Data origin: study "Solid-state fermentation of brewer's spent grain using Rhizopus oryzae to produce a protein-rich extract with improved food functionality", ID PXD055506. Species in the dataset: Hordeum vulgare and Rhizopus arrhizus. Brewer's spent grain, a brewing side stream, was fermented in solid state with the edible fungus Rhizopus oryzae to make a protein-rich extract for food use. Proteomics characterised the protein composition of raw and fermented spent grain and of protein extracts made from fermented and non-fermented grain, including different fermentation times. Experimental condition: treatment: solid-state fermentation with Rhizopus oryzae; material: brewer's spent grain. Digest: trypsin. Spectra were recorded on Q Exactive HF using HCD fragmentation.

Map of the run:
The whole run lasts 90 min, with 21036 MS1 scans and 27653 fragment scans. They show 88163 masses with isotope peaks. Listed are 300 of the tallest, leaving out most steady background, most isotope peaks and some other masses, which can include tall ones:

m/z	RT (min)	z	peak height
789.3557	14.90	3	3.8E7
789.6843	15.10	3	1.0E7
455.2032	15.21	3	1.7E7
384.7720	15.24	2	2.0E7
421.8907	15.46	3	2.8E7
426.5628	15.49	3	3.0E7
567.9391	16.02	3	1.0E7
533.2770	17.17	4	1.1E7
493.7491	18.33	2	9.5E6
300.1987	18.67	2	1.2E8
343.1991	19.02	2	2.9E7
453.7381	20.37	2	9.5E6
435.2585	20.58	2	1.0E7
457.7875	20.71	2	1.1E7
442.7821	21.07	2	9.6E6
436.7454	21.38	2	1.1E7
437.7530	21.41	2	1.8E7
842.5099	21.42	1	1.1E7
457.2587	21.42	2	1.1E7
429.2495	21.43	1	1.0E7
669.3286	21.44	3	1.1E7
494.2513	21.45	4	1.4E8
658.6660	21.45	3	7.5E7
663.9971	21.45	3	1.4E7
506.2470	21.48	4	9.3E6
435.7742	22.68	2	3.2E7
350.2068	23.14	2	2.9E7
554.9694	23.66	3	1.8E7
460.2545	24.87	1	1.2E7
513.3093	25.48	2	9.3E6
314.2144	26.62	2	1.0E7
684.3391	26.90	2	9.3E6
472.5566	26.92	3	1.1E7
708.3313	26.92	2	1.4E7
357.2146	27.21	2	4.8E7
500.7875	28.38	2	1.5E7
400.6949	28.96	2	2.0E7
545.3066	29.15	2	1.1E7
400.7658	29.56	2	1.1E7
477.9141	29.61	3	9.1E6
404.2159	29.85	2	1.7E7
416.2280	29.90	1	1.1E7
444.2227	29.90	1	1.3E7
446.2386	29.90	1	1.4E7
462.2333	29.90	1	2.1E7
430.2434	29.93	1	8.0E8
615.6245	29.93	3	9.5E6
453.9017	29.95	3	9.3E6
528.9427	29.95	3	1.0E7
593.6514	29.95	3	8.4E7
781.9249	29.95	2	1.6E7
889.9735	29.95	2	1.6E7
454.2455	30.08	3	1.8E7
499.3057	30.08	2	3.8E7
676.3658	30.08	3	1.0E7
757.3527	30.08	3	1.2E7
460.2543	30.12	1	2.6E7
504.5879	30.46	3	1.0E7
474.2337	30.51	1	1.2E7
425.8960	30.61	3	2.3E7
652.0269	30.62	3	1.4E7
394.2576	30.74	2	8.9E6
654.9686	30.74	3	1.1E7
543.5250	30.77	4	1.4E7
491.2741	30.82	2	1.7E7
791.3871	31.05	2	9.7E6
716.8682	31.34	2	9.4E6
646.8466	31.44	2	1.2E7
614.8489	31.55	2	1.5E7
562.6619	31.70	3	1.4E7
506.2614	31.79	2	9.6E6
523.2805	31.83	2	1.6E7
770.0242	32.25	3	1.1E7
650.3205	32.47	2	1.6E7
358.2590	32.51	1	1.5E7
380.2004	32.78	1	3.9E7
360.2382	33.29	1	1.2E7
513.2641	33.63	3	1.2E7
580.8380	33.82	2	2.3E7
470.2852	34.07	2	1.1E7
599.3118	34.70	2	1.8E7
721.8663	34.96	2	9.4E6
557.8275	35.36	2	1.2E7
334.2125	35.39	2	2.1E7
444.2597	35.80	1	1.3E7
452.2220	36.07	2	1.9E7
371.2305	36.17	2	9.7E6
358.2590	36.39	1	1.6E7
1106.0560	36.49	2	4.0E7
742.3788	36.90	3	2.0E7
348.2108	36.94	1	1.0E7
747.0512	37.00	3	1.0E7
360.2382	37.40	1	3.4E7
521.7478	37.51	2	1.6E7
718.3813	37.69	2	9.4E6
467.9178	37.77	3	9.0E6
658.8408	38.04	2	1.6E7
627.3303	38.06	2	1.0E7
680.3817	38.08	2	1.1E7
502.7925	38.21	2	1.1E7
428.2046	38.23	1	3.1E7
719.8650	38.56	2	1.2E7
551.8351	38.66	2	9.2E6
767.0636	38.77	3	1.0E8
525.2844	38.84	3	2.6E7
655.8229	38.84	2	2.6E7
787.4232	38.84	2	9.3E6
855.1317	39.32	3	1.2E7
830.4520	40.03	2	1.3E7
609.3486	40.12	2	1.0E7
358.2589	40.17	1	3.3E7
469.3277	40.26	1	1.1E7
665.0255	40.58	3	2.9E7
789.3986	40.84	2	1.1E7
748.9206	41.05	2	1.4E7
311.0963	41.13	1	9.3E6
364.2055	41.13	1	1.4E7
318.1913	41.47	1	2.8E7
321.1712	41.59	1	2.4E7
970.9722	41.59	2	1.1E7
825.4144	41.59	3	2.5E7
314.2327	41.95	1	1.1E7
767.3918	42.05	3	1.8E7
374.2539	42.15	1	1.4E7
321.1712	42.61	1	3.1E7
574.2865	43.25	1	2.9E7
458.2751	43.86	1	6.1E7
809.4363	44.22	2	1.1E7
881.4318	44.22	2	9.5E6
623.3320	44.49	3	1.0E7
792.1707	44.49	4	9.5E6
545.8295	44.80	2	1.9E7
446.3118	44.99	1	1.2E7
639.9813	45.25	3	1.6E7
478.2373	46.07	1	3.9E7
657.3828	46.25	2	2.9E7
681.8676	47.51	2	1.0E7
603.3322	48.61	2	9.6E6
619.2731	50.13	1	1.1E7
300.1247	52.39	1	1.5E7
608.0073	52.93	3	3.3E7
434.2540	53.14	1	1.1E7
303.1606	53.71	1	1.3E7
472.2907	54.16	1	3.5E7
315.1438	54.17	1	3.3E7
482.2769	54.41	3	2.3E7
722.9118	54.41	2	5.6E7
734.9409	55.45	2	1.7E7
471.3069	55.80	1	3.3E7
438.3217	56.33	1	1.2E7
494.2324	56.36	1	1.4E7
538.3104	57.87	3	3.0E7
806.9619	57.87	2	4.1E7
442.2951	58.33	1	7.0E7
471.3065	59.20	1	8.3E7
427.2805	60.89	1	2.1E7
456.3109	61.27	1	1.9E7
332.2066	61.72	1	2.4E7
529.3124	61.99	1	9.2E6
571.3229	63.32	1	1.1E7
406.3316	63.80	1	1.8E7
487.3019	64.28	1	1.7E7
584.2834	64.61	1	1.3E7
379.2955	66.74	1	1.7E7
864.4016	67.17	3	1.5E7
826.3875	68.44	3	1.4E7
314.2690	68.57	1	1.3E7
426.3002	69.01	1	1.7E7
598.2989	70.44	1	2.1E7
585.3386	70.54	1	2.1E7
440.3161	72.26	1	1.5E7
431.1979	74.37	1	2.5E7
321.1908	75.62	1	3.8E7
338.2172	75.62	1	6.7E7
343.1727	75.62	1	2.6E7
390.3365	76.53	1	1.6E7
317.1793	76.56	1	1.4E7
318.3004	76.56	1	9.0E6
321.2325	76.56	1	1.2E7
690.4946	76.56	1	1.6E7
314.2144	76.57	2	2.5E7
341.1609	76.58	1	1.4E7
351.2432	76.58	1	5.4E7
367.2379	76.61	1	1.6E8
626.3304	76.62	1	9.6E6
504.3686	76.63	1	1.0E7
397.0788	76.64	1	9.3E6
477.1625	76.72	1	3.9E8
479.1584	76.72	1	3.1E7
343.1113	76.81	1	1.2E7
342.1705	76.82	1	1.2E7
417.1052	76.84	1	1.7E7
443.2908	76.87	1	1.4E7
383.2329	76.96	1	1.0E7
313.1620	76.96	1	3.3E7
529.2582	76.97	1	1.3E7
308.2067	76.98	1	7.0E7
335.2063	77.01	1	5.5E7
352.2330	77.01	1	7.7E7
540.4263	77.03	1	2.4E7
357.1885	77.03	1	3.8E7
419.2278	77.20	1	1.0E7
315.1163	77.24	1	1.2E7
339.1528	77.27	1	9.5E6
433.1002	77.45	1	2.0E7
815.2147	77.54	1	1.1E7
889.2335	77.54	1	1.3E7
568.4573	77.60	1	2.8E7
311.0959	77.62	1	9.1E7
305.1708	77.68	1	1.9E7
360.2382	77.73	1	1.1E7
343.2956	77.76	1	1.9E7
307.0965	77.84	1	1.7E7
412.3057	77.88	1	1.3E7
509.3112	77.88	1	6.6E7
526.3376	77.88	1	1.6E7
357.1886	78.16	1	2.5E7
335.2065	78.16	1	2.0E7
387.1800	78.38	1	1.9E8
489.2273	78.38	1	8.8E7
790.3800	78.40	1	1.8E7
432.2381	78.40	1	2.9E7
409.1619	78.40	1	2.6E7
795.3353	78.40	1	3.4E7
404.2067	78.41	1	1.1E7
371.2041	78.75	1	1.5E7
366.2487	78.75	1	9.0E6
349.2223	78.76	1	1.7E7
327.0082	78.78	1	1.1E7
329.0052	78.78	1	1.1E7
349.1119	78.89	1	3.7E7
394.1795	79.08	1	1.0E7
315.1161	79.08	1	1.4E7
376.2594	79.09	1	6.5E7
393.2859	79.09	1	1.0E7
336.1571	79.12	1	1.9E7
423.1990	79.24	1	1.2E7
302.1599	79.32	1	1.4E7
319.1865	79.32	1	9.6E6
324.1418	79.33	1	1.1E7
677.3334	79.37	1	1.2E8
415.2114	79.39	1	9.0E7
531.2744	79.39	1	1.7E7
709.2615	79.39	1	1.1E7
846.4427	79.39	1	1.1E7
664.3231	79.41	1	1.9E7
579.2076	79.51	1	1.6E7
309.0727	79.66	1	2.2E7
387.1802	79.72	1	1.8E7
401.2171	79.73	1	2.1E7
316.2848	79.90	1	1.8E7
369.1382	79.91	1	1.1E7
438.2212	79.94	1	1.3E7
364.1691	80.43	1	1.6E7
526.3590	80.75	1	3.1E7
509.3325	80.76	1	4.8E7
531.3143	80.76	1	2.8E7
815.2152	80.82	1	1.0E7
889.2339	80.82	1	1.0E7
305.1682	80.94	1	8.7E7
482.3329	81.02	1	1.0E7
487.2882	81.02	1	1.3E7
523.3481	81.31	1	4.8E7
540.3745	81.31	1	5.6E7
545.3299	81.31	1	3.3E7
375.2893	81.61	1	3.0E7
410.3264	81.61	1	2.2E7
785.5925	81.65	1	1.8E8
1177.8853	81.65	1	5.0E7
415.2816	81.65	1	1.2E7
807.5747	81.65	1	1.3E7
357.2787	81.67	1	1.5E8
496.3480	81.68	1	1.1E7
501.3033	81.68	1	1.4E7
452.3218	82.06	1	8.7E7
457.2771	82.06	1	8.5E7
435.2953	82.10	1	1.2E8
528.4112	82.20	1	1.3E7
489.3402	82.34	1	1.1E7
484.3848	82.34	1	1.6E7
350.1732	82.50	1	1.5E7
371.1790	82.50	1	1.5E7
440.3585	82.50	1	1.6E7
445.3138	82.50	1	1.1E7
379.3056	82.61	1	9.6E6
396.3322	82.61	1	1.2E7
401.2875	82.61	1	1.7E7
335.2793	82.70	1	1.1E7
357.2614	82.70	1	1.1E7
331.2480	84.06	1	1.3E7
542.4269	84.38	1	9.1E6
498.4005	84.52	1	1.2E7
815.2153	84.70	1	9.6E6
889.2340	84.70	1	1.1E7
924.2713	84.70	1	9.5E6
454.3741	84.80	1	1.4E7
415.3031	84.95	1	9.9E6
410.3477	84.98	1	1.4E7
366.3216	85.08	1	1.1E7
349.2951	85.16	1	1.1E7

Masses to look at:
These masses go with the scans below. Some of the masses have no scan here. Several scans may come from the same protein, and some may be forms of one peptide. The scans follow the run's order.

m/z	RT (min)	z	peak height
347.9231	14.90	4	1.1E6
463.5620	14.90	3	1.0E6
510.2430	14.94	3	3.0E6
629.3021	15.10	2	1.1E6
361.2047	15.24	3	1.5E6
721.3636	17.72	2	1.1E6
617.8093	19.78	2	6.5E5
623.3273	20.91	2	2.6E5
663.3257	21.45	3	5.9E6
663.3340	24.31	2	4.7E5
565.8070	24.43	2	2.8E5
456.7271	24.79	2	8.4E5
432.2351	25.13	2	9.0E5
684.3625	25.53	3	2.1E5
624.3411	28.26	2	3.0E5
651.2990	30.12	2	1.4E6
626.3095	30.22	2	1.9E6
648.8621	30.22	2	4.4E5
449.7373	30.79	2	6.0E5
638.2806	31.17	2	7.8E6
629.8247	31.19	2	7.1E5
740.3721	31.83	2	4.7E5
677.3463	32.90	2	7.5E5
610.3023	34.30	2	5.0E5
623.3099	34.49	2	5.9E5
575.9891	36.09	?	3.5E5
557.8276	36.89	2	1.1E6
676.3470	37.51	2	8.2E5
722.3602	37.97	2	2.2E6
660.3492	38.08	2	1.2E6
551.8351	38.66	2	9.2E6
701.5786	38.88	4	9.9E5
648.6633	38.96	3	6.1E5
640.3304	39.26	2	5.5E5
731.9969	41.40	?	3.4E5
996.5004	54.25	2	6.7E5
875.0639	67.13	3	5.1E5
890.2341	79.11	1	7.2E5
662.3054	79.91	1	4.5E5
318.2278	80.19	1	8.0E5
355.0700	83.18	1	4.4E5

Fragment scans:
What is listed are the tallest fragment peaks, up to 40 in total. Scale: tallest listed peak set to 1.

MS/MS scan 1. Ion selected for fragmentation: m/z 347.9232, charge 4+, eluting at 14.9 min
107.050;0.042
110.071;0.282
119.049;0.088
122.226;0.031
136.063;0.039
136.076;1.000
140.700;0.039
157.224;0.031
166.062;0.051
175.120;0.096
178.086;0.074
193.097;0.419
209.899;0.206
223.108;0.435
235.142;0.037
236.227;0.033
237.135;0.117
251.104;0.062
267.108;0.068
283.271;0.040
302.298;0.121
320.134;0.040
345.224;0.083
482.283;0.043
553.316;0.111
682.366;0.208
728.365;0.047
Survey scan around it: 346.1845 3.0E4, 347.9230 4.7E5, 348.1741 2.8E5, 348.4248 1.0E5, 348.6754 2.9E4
Ion assignments: 175.120 -> y1, 345.224 -> y3, 482.283 -> y4, 553.316 -> y5, 682.366 -> y6, 193.097 -> a2, 223.108 -> internal YS-CO, 237.135 -> internal VH, 251.104 -> internal YS, 267.108 -> internal HE, 110.071 -> imm H, 136.076 -> imm Y
ID: GYSYVHEAHAVR (0.90)
From: C2 domain-containing protein (G6F64_002850, A0A9P6XFE5)

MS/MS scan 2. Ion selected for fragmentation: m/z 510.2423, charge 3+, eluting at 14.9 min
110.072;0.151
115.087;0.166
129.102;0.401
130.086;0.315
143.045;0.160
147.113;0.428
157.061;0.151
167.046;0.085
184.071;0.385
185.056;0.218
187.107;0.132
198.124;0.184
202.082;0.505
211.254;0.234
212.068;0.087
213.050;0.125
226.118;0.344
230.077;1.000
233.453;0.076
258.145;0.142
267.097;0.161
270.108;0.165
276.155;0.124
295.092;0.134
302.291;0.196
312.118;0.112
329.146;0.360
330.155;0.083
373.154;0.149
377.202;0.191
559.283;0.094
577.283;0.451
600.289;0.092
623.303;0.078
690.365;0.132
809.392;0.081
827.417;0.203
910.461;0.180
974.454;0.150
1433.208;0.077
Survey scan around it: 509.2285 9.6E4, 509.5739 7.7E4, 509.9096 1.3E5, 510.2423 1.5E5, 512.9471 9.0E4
Ion assignments: 147.113 -> y1, 276.155 -> y2, 377.202 -> y3, 577.283 -> y5, 690.365 -> y6, 827.417 -> y7, 974.454 -> y8, 600.289 -> y10^2, 230.077 -> b2, 329.146 -> b3, 129.102 -> y1-H2O, 130.086 -> y1-NH3, 258.145 -> y2-H2O, 910.461 -> y8-CH4SO, 212.068 -> b2-H2O, 213.050 -> b2-NH3, 312.118 -> b3-NH3, 202.082 -> a2, 198.124 -> internal PQ-CO, 226.118 -> internal PQ, 373.154 -> internal PQM[Oxidation], 110.072 -> imm H
ID: NDVPQM[Oxidation]HIAETEK with an M+1 precursor (0.99)
From: 2,3-bisphosphoglycerate-independent phosphoglycerate mutase (G6F51_000724, A0A9P6YPM2)

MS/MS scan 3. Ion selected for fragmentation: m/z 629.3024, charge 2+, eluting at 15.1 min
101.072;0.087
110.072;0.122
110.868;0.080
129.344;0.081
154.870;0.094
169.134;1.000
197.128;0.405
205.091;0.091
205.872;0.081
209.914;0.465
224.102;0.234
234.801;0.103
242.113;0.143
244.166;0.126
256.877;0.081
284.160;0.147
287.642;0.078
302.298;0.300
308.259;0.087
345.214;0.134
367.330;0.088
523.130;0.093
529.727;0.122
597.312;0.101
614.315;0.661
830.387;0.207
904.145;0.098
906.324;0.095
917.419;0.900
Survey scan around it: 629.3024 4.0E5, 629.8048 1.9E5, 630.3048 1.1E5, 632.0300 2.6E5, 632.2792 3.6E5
Ion assignments: 244.166 -> y2, 345.214 -> y3, 614.315 -> y6, 830.387 -> y8, 917.419 -> y9, 242.113 -> b3, 224.102 -> b3-H2O, 284.160 -> internal SPV
ID: GSPVSSEPGDTPK (0.99)
From: Alpha-amylase/trypsin inhibitor CMa (IAT1, P28041, Hordeum vulgare)

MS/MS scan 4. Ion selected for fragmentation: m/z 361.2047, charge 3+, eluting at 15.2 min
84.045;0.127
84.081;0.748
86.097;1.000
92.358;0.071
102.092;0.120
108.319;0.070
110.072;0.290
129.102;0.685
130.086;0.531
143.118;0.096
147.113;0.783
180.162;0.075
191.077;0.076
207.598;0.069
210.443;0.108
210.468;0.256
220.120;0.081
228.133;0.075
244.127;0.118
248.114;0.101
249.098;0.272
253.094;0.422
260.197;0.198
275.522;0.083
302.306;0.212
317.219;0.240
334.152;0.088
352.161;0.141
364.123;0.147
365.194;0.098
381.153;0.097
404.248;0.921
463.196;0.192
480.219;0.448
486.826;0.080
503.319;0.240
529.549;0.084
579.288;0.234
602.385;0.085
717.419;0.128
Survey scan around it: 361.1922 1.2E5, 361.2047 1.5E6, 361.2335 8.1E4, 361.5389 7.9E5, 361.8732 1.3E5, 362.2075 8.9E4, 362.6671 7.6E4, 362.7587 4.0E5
Ion assignments: 147.113 -> y1, 260.197 -> y2, 317.219 -> y3, 404.248 -> y4, 503.319 -> y5, 602.385 -> y6, 717.419 -> y7, 228.133 -> b2, 365.194 -> b3, 480.219 -> b4, 579.288 -> b5, 129.102 -> y1-H2O, 130.086 -> y1-NH3, 463.196 -> b4-NH3, 244.127 -> internal VSG, 253.094 -> internal HD, 352.161 -> internal HDV, 381.153 -> internal QHD, 84.045 -> imm Q-NH3, 84.081 -> imm K-NH3, 86.097 -> imm L/I, 110.072 -> imm H
ID: VQHDVVSGLK (0.99)
From: Bud emergence protein 1 (G6F51_002498, A0A9P6YJX1)

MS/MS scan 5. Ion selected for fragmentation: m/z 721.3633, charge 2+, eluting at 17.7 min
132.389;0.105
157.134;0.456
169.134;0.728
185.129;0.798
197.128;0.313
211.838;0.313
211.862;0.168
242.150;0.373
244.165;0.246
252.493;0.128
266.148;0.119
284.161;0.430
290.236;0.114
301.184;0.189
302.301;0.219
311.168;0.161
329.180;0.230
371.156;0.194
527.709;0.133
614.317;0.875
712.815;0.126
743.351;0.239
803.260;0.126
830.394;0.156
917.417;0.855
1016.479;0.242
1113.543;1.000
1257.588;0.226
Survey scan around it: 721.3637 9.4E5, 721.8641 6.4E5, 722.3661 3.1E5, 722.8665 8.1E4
Compared with scan 3, this peptide measures about 184.12 Da heavier. The peaks in common include that scan's y2, y6, y8 and y9.
Ion assignments: 244.165 -> y2, 614.317 -> y6, 743.351 -> y7, 830.394 -> y8, 917.417 -> y9, 1016.479 -> y10, 1113.543 -> y11, 1257.588 -> y13, 185.129 -> b2, 242.150 -> b3, 329.180 -> b4, 311.168 -> b4-H2O, 157.134 -> a2, 301.184 -> a4, 169.134 -> internal PV-CO, 197.128 -> internal PV, 266.148 -> internal SPV-H2O, 284.161 -> internal SPV, 371.156 -> internal SEPG
ID: IAGSPVSSEPGDTPK (0.99)
From: Alpha-amylase/trypsin inhibitor CMa (IAT1, P28041, Hordeum vulgare)

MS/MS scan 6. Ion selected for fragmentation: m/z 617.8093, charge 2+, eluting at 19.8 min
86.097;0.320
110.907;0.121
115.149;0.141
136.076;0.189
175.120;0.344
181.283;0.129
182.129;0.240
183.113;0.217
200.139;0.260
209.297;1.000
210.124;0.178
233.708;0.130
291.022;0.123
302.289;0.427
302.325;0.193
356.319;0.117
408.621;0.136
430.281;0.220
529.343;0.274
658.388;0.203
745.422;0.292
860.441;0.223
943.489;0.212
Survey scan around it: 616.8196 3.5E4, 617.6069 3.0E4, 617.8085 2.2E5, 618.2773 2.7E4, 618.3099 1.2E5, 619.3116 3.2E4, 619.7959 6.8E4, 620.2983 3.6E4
Ion assignments: 175.120 -> y1, 430.281 -> y4, 529.343 -> y5, 658.388 -> y6, 745.422 -> y7, 860.441 -> y8, 943.489 -> y9-CH4SO, 210.124 -> b2-H2O, 200.139 -> a2, 86.097 -> imm L/I
ID: QVM[Oxidation]DSEVAAIR (0.99)
From: Piwi-domain-containing protein (G6F51_001133, A0A9P6YMN0)

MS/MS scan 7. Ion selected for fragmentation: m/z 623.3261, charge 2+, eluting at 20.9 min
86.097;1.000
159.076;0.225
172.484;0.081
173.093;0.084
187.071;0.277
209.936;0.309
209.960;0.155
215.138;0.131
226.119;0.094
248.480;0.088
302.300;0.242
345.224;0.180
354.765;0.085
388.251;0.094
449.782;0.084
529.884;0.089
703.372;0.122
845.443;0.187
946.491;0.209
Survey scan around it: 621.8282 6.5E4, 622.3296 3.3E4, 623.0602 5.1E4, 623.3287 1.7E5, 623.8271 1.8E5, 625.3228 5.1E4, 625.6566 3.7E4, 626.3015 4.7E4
Ion assignments: 388.251 -> y3, 703.372 -> y6, 845.443 -> y8, 946.491 -> y9, 187.071 -> b2, 159.076 -> a2, 173.093 -> internal TA, 215.138 -> internal LT, 86.097 -> imm L/I
ID: DALTAANSNLQK (0.90)
From: NADH dehydrogenase [ubiquinone] iron-sulfur protein 5 (G6F64_000840, A0A9P6XJE2)

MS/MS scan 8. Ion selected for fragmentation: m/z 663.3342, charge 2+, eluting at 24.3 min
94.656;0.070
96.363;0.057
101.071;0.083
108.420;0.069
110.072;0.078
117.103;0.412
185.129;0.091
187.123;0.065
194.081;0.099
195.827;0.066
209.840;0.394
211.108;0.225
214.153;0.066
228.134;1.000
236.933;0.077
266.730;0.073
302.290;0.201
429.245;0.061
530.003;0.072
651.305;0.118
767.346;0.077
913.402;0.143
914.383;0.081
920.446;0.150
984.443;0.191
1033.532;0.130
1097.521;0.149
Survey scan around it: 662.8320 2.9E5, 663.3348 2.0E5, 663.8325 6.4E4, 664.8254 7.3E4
Ion assignments: 651.305 -> y6, 913.402 -> y8, 984.443 -> y9, 1097.521 -> y10, 228.134 -> b2, 429.245 -> y4-H2O, 920.446 -> y9-CH4SO, 211.108 -> b2-NH3, 185.129 -> internal IA, 101.071 -> imm Q
ID: VQIAFDGM[Oxidation]TQAK with an M+1 precursor (0.90)
From: a variant or close relative of 2,3-bisphosphoglycerate-independent phosphoglycerate mutase (G6F51_000724, A0A9P6YPM2)

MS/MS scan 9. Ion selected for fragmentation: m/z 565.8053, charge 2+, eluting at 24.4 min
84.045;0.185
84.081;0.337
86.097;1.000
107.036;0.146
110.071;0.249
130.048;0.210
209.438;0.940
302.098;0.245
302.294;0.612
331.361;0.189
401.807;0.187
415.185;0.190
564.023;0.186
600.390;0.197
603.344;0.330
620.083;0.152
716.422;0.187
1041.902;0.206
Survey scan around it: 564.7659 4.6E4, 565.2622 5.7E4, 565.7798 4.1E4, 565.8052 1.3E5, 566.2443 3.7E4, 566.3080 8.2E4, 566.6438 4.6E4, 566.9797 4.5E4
Ion assignments: 603.344 -> y6, 716.422 -> y7, 302.098 -> b3, 415.185 -> b4, 84.045 -> imm E-H2O, 84.081 -> imm K-NH3, 86.097 -> imm L/I
ID: DGELLVGQTAK (0.90)
From: Iron-sulfur cluster biogenesis chaperone, mitochondrial (G6F51_012406, A0A9P6XWR1)

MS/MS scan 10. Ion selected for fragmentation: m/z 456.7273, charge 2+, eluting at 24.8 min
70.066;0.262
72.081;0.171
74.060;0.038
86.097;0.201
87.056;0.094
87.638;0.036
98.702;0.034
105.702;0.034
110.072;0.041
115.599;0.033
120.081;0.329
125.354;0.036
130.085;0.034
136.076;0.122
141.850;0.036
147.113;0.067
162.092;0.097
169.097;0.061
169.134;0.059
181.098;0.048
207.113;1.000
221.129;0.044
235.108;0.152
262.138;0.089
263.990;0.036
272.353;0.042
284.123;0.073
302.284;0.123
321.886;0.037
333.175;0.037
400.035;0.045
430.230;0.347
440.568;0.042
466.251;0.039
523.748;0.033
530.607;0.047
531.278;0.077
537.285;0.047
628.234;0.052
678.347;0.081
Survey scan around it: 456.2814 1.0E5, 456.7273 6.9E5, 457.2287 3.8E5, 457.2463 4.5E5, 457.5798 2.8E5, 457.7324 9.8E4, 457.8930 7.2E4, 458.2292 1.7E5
Ion assignments: 147.113 -> y1, 262.138 -> y2, 333.175 -> y3, 430.230 -> y4, 531.278 -> y5, 678.347 -> y6, 235.108 -> b2, 130.085 -> y1-NH3, 207.113 -> a2, 169.097 -> internal PA, 284.123 -> internal PAD, 70.066 -> imm P, 74.060 -> imm T, 120.081 -> imm F
ID: SFFTPADK (0.99)
From: Piwi-domain-containing protein (G6F51_001133, A0A9P6YMN0)

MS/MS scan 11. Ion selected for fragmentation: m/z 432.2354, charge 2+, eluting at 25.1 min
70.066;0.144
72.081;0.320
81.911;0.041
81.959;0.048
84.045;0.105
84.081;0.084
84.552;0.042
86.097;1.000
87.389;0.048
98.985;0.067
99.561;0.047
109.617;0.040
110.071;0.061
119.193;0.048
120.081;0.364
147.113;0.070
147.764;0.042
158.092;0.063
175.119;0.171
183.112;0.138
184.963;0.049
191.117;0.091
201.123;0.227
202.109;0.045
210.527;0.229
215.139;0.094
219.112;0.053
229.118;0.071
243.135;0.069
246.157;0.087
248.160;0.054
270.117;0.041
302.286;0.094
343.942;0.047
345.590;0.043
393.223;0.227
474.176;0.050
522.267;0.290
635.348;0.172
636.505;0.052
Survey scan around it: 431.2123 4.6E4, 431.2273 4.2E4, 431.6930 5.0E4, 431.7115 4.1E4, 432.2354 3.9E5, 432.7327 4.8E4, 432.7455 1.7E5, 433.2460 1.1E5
Ion assignments: 175.119 -> y1, 246.157 -> y2, 393.223 -> y3, 522.267 -> y4, 635.348 -> y5, 229.118 -> b2, 158.092 -> y1-NH3, 201.123 -> a2, 191.117 -> internal FA-CO, 215.139 -> internal IE-CO, 219.112 -> internal FA, 243.135 -> internal IE, 72.081 -> imm V, 84.045 -> imm E-H2O, 86.097 -> imm L/I, 120.081 -> imm F
ID: EVIEFAR (0.85)
From: Serine hydroxymethyltransferase (G6F51_001764, A0A9P6YLI7)

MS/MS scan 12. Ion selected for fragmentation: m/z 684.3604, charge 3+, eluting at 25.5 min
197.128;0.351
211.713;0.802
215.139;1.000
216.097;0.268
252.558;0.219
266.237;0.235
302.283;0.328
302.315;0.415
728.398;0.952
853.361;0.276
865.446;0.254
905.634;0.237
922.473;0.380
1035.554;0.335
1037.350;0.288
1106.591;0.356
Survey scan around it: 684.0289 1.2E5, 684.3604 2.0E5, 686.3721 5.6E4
Ion assignments: 728.398 -> y8, 922.473 -> y10, 1035.554 -> y11, 1106.591 -> y12, 865.446 -> b19-H2O^2, 215.139 -> a2, 216.097 -> internal TN
ID: EITNTSGGAIAIGHPLGASGAR with an M+1 precursor (0.55)
From: Uncharacterized protein (G6F51_009740, A0A9P7C6W8), if the peptide is right

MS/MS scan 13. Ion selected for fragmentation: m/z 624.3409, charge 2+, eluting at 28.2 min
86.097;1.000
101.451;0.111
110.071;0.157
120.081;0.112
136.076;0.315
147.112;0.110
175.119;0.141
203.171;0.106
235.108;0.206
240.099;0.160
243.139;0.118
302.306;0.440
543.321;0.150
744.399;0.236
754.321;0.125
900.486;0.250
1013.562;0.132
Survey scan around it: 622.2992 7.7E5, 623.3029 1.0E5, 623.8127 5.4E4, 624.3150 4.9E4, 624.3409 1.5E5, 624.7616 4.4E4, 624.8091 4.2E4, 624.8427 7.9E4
Ion assignments: 175.119 -> y1, 543.321 -> y5, 744.399 -> y7, 900.486 -> y9, 1013.562 -> y10, 235.108 -> b2, 86.097 -> imm L/I, 136.076 -> imm Y
ID: YALGVSNPSALR (0.90)
From: Cell division cycle protein 48 (G6F51_003173, A0A9P6YJ35)

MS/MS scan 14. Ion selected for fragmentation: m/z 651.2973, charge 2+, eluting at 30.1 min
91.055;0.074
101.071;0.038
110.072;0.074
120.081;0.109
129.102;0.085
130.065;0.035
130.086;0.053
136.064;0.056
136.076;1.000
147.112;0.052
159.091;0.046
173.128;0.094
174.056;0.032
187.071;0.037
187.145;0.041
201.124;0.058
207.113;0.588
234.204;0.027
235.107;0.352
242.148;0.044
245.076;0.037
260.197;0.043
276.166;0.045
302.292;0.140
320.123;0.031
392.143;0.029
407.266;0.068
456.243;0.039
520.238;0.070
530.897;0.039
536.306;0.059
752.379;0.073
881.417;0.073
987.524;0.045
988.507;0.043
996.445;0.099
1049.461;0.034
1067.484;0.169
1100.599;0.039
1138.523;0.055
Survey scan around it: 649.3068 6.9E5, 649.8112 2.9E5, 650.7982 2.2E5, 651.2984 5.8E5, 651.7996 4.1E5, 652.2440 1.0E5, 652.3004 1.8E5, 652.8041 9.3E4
Ion assignments: 147.112 -> y1, 260.197 -> y2, 407.266 -> y3, 536.306 -> y4, 752.379 -> y6, 881.417 -> y7, 996.445 -> y8, 1067.484 -> y9, 1138.523 -> y10, 235.107 -> b2, 129.102 -> y1-H2O, 130.086 -> y1-NH3, 207.113 -> a2, 187.071 -> internal AD, 245.076 -> internal DE, 392.143 -> internal DEF, 120.081 -> imm F, 136.076 -> imm Y
ID: YAADETDEFLK (0.99)
From: 2,3-bisphosphoglycerate-independent phosphoglycerate mutase (G6F51_000724, A0A9P6YPM2)

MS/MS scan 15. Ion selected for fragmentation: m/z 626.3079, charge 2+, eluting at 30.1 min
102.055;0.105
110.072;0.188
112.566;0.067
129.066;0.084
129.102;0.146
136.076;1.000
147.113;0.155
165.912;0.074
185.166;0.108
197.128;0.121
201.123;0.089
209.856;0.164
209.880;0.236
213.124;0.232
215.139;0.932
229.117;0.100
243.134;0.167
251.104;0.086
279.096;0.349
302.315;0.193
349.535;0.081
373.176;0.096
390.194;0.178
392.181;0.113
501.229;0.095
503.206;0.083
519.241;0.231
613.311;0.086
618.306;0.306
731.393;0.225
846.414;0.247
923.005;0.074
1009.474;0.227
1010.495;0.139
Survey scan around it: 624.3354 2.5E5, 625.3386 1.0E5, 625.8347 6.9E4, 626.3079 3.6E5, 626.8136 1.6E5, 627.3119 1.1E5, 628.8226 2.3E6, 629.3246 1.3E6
Ion assignments: 147.113 -> y1, 390.194 -> y3, 519.241 -> y4, 618.306 -> y5, 731.393 -> y6, 846.414 -> y7, 1009.474 -> y8, 243.134 -> b2, 129.102 -> y1-H2O, 373.176 -> y3-NH3, 501.229 -> y4-H2O, 503.206 -> b4-H2O, 102.055 -> a1, 215.139 -> a2, 201.123 -> internal DI-CO, 229.117 -> internal DI, 251.104 -> internal YD-CO, 279.096 -> internal YD, 392.181 -> internal IYD, 136.076 -> imm Y
ID: EIYDIVENEK (0.99)
From: Serine hydroxymethyltransferase (G6F51_001764, A0A9P6YLI7)

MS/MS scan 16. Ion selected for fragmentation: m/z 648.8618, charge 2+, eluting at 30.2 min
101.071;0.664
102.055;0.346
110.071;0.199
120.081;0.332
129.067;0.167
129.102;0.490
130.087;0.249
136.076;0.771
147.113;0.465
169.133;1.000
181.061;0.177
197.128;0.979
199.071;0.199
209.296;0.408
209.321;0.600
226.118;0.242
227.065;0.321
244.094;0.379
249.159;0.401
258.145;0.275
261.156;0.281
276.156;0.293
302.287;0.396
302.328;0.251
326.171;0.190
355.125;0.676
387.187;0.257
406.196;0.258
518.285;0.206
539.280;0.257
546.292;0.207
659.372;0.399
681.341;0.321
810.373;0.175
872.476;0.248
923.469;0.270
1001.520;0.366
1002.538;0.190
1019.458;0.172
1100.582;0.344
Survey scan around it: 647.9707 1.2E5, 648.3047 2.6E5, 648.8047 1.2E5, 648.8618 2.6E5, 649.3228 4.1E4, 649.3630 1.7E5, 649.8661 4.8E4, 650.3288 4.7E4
Ion assignments: 147.113 -> y1, 261.156 -> y2, 546.292 -> y5, 659.372 -> y6, 872.476 -> y8, 1001.520 -> y9, 1100.582 -> y10, 197.128 -> b2, 539.280 -> b5, 129.102 -> y1-H2O, 130.087 -> y1-NH3, 169.133 -> a2, 326.171 -> internal PVE, 102.055 -> imm E
ID: VPVENVLGEVNK (0.99)
From: Isovaleryl-CoA dehydrogenase, mitochondrial (G6F64_002024, A0A9P6XH01)

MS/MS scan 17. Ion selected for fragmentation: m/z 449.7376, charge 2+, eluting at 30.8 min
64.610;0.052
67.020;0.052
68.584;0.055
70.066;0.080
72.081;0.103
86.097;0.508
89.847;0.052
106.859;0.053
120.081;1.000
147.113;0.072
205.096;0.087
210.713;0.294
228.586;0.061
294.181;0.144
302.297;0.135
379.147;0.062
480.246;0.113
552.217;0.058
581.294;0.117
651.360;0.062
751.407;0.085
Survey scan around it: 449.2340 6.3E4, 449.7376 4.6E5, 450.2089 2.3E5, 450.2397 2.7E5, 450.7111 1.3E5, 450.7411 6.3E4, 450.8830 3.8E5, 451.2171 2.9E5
Ion assignments: 147.113 -> y1, 294.181 -> y2, 480.246 -> y4, 581.294 -> y5, 205.096 -> b2, 86.097 -> imm L/I, 120.081 -> imm F
ID: FGLTGEFK (0.99)
From: Xylose isomerase (XYLA, Q40082, Hordeum vulgare)

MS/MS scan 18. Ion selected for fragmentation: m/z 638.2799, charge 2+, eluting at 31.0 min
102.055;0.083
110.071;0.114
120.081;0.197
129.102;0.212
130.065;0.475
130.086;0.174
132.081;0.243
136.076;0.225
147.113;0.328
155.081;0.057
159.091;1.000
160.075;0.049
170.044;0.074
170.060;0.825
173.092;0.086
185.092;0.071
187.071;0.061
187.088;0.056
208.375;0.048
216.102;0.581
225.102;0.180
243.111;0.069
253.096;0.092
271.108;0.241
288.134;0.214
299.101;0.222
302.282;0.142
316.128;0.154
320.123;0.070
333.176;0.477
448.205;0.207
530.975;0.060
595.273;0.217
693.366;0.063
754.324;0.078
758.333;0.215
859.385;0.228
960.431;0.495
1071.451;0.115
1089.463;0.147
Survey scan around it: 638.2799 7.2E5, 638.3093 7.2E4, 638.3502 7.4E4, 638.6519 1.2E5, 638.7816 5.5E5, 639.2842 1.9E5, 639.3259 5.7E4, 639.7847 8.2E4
Ion assignments: 147.113 -> y1, 333.176 -> y3, 448.205 -> y4, 595.273 -> y5, 758.333 -> y6, 859.385 -> y7, 960.431 -> y8, 1089.463 -> y9, 316.128 -> b2, 129.102 -> y1-H2O, 130.086 -> y1-NH3, 1071.451 -> y9-H2O, 288.134 -> a2, 187.071 -> internal GE, 320.123 -> internal FDG, 102.055 -> imm E, 120.081 -> imm F, 136.076 -> imm Y, 159.091 -> imm W
ID: WETTYFDGEK (0.99)
From: Secreted protein (G6F64_006567, A0A9P7BRS3)

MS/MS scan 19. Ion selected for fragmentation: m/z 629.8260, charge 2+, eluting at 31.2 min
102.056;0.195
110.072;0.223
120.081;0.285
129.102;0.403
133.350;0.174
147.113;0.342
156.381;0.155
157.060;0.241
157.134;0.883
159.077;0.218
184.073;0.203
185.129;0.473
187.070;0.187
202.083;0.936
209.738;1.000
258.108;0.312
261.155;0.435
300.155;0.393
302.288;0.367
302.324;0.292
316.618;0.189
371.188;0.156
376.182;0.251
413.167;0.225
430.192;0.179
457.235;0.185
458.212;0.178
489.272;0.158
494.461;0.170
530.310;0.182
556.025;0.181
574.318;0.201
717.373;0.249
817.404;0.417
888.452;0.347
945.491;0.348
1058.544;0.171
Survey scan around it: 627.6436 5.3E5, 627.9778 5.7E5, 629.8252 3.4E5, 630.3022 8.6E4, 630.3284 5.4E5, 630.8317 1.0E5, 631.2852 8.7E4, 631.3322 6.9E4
Ion assignments: 147.113 -> y1, 261.155 -> y2, 574.318 -> y5, 817.404 -> y7, 888.452 -> y8, 185.129 -> b2, 300.155 -> b3, 371.188 -> b4, 129.102 -> y1-H2O, 457.235 -> y4-H2O, 157.134 -> a2, 258.108 -> internal ADA
ID: LADAAGWVDVNK (0.98)
From: Sulfide:quinone oxidoreductase, mitochondrial (G6F51_004721, A0A9P7CCH9)

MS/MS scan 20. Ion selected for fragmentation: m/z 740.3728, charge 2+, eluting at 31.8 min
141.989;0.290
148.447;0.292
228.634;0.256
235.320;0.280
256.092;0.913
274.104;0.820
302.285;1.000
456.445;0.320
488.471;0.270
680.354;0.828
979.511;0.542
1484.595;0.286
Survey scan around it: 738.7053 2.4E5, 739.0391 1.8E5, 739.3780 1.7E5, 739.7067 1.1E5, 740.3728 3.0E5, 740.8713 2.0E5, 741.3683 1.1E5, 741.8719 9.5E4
Ion assignments: 680.354 -> y6, 979.511 -> y9, 274.104 -> b3, 256.092 -> b3-H2O
ID: DSAVQADIPSVSYK (0.60)
From: Iron-sulfur cluster biogenesis chaperone, mitochondrial (G6F51_012406, A0A9P6XWR1), if the peptide is right

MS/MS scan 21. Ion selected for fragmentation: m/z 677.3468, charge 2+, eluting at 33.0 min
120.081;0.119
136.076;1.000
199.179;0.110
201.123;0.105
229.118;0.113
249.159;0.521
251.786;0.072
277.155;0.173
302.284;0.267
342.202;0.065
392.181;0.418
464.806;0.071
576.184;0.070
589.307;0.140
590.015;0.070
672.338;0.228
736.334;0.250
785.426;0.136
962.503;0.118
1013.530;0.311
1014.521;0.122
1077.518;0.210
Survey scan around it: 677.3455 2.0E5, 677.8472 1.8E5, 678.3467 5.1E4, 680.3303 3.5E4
Ion assignments: 589.307 -> y5, 736.334 -> y6, 962.503 -> y8, 1077.518 -> y9, 277.155 -> b2, 392.181 -> b3, 672.338 -> y6-CH4SO, 785.426 -> y7-CH4SO, 1013.530 -> y9-CH4SO, 249.159 -> a2, 201.123 -> internal LD-CO, 229.118 -> internal LD, 342.202 -> internal LDL, 136.076 -> imm Y
ID: YLDLIM[Oxidation]NSNVR (0.90)
From: Lysine--tRNA ligase (G6F51_008810, A0A9P6Y5I6)

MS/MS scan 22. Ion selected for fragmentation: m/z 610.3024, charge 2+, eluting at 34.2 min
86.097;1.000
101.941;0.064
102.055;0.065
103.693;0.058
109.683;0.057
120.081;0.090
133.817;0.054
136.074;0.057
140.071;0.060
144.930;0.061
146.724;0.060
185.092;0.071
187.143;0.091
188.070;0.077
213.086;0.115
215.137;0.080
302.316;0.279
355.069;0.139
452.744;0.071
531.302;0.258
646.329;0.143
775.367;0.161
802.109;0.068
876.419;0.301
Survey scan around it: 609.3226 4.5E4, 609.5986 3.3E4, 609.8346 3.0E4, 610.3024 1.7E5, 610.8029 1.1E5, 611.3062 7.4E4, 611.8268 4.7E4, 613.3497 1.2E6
Ion assignments: 531.302 -> y4, 646.329 -> y5, 775.367 -> y6, 876.419 -> y7, 213.086 -> b2-H2O, 102.055 -> a1, 187.143 -> internal TI-CO, 215.137 -> internal TI, 86.097 -> imm L/I
ID: ETITEDGWLR (0.90)
From: AMP-dependent synthetase/ligase domain-containing protein (G6F51_006984, A0A9P6YAU4)

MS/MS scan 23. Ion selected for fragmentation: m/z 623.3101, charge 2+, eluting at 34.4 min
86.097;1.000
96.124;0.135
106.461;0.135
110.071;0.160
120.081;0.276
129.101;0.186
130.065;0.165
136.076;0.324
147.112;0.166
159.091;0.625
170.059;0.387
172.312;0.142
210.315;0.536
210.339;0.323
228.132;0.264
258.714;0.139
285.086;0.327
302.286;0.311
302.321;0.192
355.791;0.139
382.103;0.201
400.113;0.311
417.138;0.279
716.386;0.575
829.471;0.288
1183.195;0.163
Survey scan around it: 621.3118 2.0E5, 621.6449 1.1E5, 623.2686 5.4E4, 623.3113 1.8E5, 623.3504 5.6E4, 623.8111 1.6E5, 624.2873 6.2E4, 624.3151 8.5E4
Ion assignments: 147.112 -> y1, 716.386 -> y7, 829.471 -> y8, 417.138 -> b3, 129.101 -> y1-H2O, 228.132 -> internal IGG, 86.097 -> imm L/I, 159.091 -> imm W
ID: WDDIGGLENVK (0.90)
From: Cell division cycle protein 48 (G6F51_003173, A0A9P6YJ35) (or a close relative)

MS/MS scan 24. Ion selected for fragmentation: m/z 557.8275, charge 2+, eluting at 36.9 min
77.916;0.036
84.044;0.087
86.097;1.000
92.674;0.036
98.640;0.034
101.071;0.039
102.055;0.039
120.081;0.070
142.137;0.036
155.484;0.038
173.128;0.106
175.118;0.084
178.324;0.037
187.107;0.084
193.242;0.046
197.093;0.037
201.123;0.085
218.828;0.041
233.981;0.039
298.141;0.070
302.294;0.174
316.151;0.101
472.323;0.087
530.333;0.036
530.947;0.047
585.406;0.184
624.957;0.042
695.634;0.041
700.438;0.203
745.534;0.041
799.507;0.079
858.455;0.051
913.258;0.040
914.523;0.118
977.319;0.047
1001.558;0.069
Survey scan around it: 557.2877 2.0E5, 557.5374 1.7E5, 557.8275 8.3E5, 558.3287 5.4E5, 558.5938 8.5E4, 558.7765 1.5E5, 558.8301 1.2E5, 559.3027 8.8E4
Ion assignments: 175.118 -> y1, 472.323 -> y4, 585.406 -> y5, 700.438 -> y6, 799.507 -> y7, 914.523 -> y8, 1001.558 -> y9, 201.123 -> b2, 316.151 -> b3, 298.141 -> b3-H2O, 173.128 -> a2, 86.097 -> imm L/I
ID: LSDVDIAIIR (0.99)
From: Isocitrate dehydrogenase [NAD] subunit 1, mitochondrial (G6F51_003634, A0A9P7CDP8)

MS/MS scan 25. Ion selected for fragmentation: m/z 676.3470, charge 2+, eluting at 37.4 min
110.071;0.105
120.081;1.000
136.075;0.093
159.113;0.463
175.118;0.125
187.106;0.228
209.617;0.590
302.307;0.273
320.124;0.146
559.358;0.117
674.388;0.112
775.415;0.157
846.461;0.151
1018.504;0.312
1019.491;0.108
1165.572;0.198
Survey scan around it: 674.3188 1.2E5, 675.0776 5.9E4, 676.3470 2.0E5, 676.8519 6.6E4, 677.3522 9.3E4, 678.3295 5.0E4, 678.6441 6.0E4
Ion assignments: 175.118 -> y1, 559.358 -> y5, 674.388 -> y6, 775.415 -> y7, 846.461 -> y8, 1018.504 -> y10, 1165.572 -> y11, 187.106 -> b2, 159.113 -> a2, 320.124 -> internal FGD, 120.081 -> imm F
ID: SVFGDATDSAILR (0.99)
From: Cation-transporting P-type ATPase N-terminal domain-containing protein (G6F51_006857, A0A9P6YAQ7)

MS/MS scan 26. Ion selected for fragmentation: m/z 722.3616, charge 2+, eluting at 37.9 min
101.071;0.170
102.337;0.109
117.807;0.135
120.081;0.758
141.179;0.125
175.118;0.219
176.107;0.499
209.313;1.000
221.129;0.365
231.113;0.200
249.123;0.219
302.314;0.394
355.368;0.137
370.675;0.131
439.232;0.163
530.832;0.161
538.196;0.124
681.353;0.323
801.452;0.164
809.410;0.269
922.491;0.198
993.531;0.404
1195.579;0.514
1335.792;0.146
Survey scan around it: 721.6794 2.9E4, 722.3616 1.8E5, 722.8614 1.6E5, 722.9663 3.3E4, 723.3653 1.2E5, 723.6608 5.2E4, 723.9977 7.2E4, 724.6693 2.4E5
Ion assignments: 175.118 -> y1, 439.232 -> y3, 681.353 -> y5, 809.410 -> y6, 922.491 -> y7, 993.531 -> y8, 1195.579 -> y10, 249.123 -> b2, 231.113 -> b2-H2O, 221.129 -> a2, 101.071 -> imm Q, 120.081 -> imm F
ID: FTSDALQELTYR (0.99)
From: Piwi-domain-containing protein (G6F51_001133, A0A9P6YMN0)

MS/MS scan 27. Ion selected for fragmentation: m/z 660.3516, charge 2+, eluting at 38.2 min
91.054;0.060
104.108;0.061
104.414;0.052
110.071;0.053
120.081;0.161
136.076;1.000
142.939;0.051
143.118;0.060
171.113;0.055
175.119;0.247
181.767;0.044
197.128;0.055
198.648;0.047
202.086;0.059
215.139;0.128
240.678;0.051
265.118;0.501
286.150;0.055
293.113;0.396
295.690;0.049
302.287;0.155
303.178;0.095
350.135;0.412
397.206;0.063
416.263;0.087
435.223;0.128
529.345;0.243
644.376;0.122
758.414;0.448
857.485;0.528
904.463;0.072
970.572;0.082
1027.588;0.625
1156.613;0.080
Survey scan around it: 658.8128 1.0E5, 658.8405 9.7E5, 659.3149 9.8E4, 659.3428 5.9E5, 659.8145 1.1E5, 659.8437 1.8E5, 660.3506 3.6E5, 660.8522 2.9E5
Ion assignments: 175.119 -> y1, 303.178 -> y2, 416.263 -> y3, 529.345 -> y4, 644.376 -> y5, 758.414 -> y6, 857.485 -> y7, 970.572 -> y8, 1027.588 -> y9, 293.113 -> b2, 350.135 -> b3, 286.150 -> y2-NH3, 265.118 -> a2, 143.118 -> internal GL-CO, 171.113 -> internal GL, 136.076 -> imm Y
ID: YEGLVNDLIQR (0.99)
From: Iron-sulfur cluster biogenesis chaperone, mitochondrial (G6F51_012406, A0A9P6XWR1)

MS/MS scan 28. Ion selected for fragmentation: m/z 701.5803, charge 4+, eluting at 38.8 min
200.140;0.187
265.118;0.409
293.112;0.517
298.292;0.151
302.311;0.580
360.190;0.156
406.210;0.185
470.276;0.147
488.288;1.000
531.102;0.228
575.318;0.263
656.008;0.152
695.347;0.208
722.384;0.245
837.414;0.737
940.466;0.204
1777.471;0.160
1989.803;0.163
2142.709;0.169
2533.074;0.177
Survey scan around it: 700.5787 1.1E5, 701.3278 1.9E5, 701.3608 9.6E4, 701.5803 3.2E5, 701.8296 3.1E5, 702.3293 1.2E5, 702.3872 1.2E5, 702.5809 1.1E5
Ion assignments: 488.288 -> y4, 575.318 -> y5, 722.384 -> y6, 837.414 -> y7, 293.112 -> b2, 470.276 -> y4-H2O, 695.347 -> y12-H2O^2, 265.118 -> a2
ID: YEIEYHPHGPDGPVM[Oxidation]NIDFSPPFK with an M+1 precursor (0.60)
From: Lysine--tRNA ligase (G6F51_008810, A0A9P6Y5I6), if the peptide is right

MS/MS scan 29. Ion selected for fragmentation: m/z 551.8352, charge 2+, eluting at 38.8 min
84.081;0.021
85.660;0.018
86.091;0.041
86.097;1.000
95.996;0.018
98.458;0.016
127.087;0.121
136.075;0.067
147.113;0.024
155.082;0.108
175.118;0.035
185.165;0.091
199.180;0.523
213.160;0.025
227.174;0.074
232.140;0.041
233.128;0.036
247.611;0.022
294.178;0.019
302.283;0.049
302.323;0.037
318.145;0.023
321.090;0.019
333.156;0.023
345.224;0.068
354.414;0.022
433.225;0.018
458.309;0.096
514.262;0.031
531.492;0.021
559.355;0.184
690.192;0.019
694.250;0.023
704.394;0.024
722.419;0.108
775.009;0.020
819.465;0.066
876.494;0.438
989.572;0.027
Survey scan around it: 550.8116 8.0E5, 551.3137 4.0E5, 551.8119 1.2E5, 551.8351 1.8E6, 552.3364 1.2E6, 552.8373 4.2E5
Ion assignments: 175.118 -> y1, 232.140 -> y2, 345.224 -> y3, 458.309 -> y4, 559.355 -> y5, 722.419 -> y6, 819.465 -> y7, 876.494 -> y8, 989.572 -> y9, 227.174 -> b2, 199.180 -> a2, 127.087 -> internal GP-CO, 155.082 -> internal GP, 318.145 -> internal GPY, 86.097 -> imm L/I, 136.075 -> imm Y
ID: LIGPYTIIGR (0.99)
From: Superoxide dismutase [Cu-Zn] (G6F51_004661, A0A9P6X0Y0)

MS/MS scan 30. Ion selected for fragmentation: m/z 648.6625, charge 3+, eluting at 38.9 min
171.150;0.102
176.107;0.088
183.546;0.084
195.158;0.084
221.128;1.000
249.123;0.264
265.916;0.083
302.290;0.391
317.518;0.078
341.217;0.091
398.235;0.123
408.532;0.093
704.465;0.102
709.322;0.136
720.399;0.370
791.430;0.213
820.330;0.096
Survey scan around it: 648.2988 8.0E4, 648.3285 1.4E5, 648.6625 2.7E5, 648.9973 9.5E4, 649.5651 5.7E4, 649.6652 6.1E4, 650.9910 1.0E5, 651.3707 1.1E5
Ion assignments: 341.217 -> y3, 398.235 -> y4, 720.399 -> y7, 791.430 -> y8, 249.123 -> b2, 221.128 -> a2
ID: TFEYDFIHVAPPQGPPK with an M+1 precursor (0.90)
From: Sulfide:quinone oxidoreductase, mitochondrial (G6F51_004721, A0A9P7CCH9)

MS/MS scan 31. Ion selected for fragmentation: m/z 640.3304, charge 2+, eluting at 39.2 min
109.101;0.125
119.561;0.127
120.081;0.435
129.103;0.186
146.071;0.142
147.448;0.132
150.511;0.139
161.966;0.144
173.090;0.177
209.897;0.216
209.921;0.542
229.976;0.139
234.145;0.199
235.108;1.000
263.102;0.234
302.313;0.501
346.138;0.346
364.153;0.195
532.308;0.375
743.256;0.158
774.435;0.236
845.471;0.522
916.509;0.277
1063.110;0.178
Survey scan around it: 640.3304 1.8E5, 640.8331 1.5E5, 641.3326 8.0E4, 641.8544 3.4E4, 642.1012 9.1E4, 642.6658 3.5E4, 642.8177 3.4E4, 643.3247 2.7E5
Ion assignments: 234.145 -> y2, 532.308 -> y6, 774.435 -> y8, 845.471 -> y9, 916.509 -> y10, 263.102 -> b2, 364.153 -> b3, 129.103 -> y1-H2O, 346.138 -> b3-H2O, 235.108 -> a2, 173.090 -> internal TA, 120.081 -> imm F
ID: DFTAAELGGLASK (0.99)
From: Uncharacterized protein (G6F51_009740, A0A9P7C6W8)

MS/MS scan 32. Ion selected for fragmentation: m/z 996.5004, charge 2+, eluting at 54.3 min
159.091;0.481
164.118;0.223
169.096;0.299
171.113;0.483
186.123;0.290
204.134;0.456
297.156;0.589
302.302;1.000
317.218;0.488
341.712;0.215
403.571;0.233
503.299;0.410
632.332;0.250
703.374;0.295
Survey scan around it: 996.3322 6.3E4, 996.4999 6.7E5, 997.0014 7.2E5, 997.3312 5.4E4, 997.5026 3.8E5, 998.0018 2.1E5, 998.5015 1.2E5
Ion assignments: 204.134 -> y2, 317.218 -> y3, 503.299 -> y4, 632.332 -> y5, 703.374 -> y6, 171.113 -> b2, 186.123 -> y2-H2O, 169.096 -> internal PA, 297.156 -> internal PAQ, 159.091 -> imm W
ID: VAFPAQSM[Oxidation]DNVLAEWLGK (0.90)
From: 2,3-bisphosphoglycerate-independent phosphoglycerate mutase (G6F51_000724, A0A9P6YPM2)

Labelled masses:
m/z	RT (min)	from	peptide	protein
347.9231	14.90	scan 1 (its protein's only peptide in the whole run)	GYSYVHEAHAVR	C2 domain-containing protein (A0A9P6XFE5) (rests on one peptide)
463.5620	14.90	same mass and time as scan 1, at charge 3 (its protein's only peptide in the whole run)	GYSYVHEAHAVR	C2 domain-containing protein (A0A9P6XFE5) (rests on one peptide)
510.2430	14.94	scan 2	NDVPQM[Oxidation]HIAETEK with an M+1 precursor	2,3-bisphosphoglycerate-independent phosphoglycerate mutase (A0A9P6YPM2)
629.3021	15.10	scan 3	GSPVSSEPGDTPK	IAT1
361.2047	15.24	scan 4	VQHDVVSGLK	Bud emergence protein 1 (A0A9P6YJX1)
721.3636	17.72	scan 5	IAGSPVSSEPGDTPK	IAT1
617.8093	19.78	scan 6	QVM[Oxidation]DSEVAAIR	Piwi-domain-containing protein (A0A9P6YMN0)
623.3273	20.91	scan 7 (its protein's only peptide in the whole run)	DALTAANSNLQK	NADH dehydrogenase [ubiquinone] iron-sulfur protein 5 (A0A9P6XJE2) (rests on one peptide)
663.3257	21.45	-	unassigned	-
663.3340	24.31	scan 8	VQIAFDGM[Oxidation]TQAK with an M+1 precursor	a variant or close relative of 2,3-bisphosphoglycerate-independent phosphoglycerate mutase (A0A9P6YPM2)
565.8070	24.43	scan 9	DGELLVGQTAK	Iron-sulfur cluster biogenesis chaperone, mitochondrial (A0A9P6XWR1)
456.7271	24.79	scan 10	SFFTPADK	Piwi-domain-containing protein (A0A9P6YMN0)
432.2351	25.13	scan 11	EVIEFAR	Serine hydroxymethyltransferase (A0A9P6YLI7)
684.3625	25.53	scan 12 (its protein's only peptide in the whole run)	EITNTSGGAIAIGHPLGASGAR with an M+1 precursor (uncertain)	Uncharacterized protein (A0A9P7C6W8), if the peptide is right (rests on one peptide)
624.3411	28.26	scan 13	YALGVSNPSALR	Cell division cycle protein 48 (A0A9P6YJ35)
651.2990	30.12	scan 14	YAADETDEFLK	2,3-bisphosphoglycerate-independent phosphoglycerate mutase (A0A9P6YPM2)
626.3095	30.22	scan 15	EIYDIVENEK	Serine hydroxymethyltransferase (A0A9P6YLI7)
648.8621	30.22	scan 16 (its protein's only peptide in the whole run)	VPVENVLGEVNK	Isovaleryl-CoA dehydrogenase, mitochondrial (A0A9P6XH01) (rests on one peptide)
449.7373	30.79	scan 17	FGLTGEFK	XYLA
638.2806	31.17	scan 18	WETTYFDGEK	Secreted protein (A0A9P7BRS3)
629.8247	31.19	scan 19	LADAAGWVDVNK	Sulfide:quinone oxidoreductase, mitochondrial (A0A9P7CCH9)
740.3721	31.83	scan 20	DSAVQADIPSVSYK (uncertain)	Iron-sulfur cluster biogenesis chaperone, mitochondrial (A0A9P6XWR1), if the peptide is right
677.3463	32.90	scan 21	YLDLIM[Oxidation]NSNVR	Lysine--tRNA ligase (A0A9P6Y5I6)
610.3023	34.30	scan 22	ETITEDGWLR	AMP-dependent synthetase/ligase domain-containing protein (A0A9P6YAU4)
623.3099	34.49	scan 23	WDDIGGLENVK	Cell division cycle protein 48 (A0A9P6YJ35) (or a close relative)
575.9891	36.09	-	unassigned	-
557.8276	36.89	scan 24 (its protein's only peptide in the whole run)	LSDVDIAIIR	Isocitrate dehydrogenase [NAD] subunit 1, mitochondrial (A0A9P7CDP8) (rests on one peptide)
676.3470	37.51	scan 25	SVFGDATDSAILR	Cation-transporting P-type ATPase N-terminal domain-containing protein (A0A9P6YAQ7)
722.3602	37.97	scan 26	FTSDALQELTYR	Piwi-domain-containing protein (A0A9P6YMN0)
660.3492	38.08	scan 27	YEGLVNDLIQR	Iron-sulfur cluster biogenesis chaperone, mitochondrial (A0A9P6XWR1)
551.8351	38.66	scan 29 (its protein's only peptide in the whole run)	LIGPYTIIGR	Superoxide dismutase [Cu-Zn] (A0A9P6X0Y0) (rests on one peptide)
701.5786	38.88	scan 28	YEIEYHPHGPDGPVM[Oxidation]NIDFSPPFK with an M+1 precursor (uncertain)	Lysine--tRNA ligase (A0A9P6Y5I6), if the peptide is right
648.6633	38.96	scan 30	TFEYDFIHVAPPQGPPK with an M+1 precursor	Sulfide:quinone oxidoreductase, mitochondrial (A0A9P7CCH9)
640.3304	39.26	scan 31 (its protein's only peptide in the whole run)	DFTAAELGGLASK	Uncharacterized protein (A0A9P7C6W8) (rests on one peptide)
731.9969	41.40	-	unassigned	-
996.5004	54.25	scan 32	VAFPAQSM[Oxidation]DNVLAEWLGK	2,3-bisphosphoglycerate-independent phosphoglycerate mutase (A0A9P6YPM2)
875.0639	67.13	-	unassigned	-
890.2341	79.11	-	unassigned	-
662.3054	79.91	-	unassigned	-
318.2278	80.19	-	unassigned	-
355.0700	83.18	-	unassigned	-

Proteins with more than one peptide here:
- Scans 2, 8, 14 and 32: 4 peptides of 2,3-bisphosphoglycerate-independent phosphoglycerate mutase (G6F51_000724, A0A9P6YPM2) or of its close relatives.
- Scans 3 and 5: 2 peptides of Alpha-amylase/trypsin inhibitor CMa (IAT1, P28041, Hordeum vulgare). These scans cover residues 57-71 of its 145 residues.
- Scans 6, 10 and 26: 3 peptides of Piwi-domain-containing protein (G6F51_001133, A0A9P6YMN0). These scans cover residues 170-177, 664-674 and 759-770 of its 841 residues.
- Scans 9 and 27: 2 peptides of Iron-sulfur cluster biogenesis chaperone, mitochondrial (G6F51_012406, A0A9P6XWR1). These scans cover residues 76-86 and 333-343 of its 656 residues. Scan 20 may belong here too.
- Scans 11 and 15: 2 peptides of Serine hydroxymethyltransferase (G6F51_001764, A0A9P6YLI7). These scans cover residues 23-32 and 443-449 of its 467 residues.
- Scans 13 and 23: 2 peptides of Cell division cycle protein 48 (G6F51_003173, A0A9P6YJ35). These scans cover residues 469-480 and 491-501 of its 823 residues. 1 of the peptides could also come from a close relative.
- Scans 19 and 30: 2 peptides of Sulfide:quinone oxidoreductase, mitochondrial (G6F51_004721, A0A9P7CCH9). These scans cover residues 272-288 and 295-306 of its 441 residues.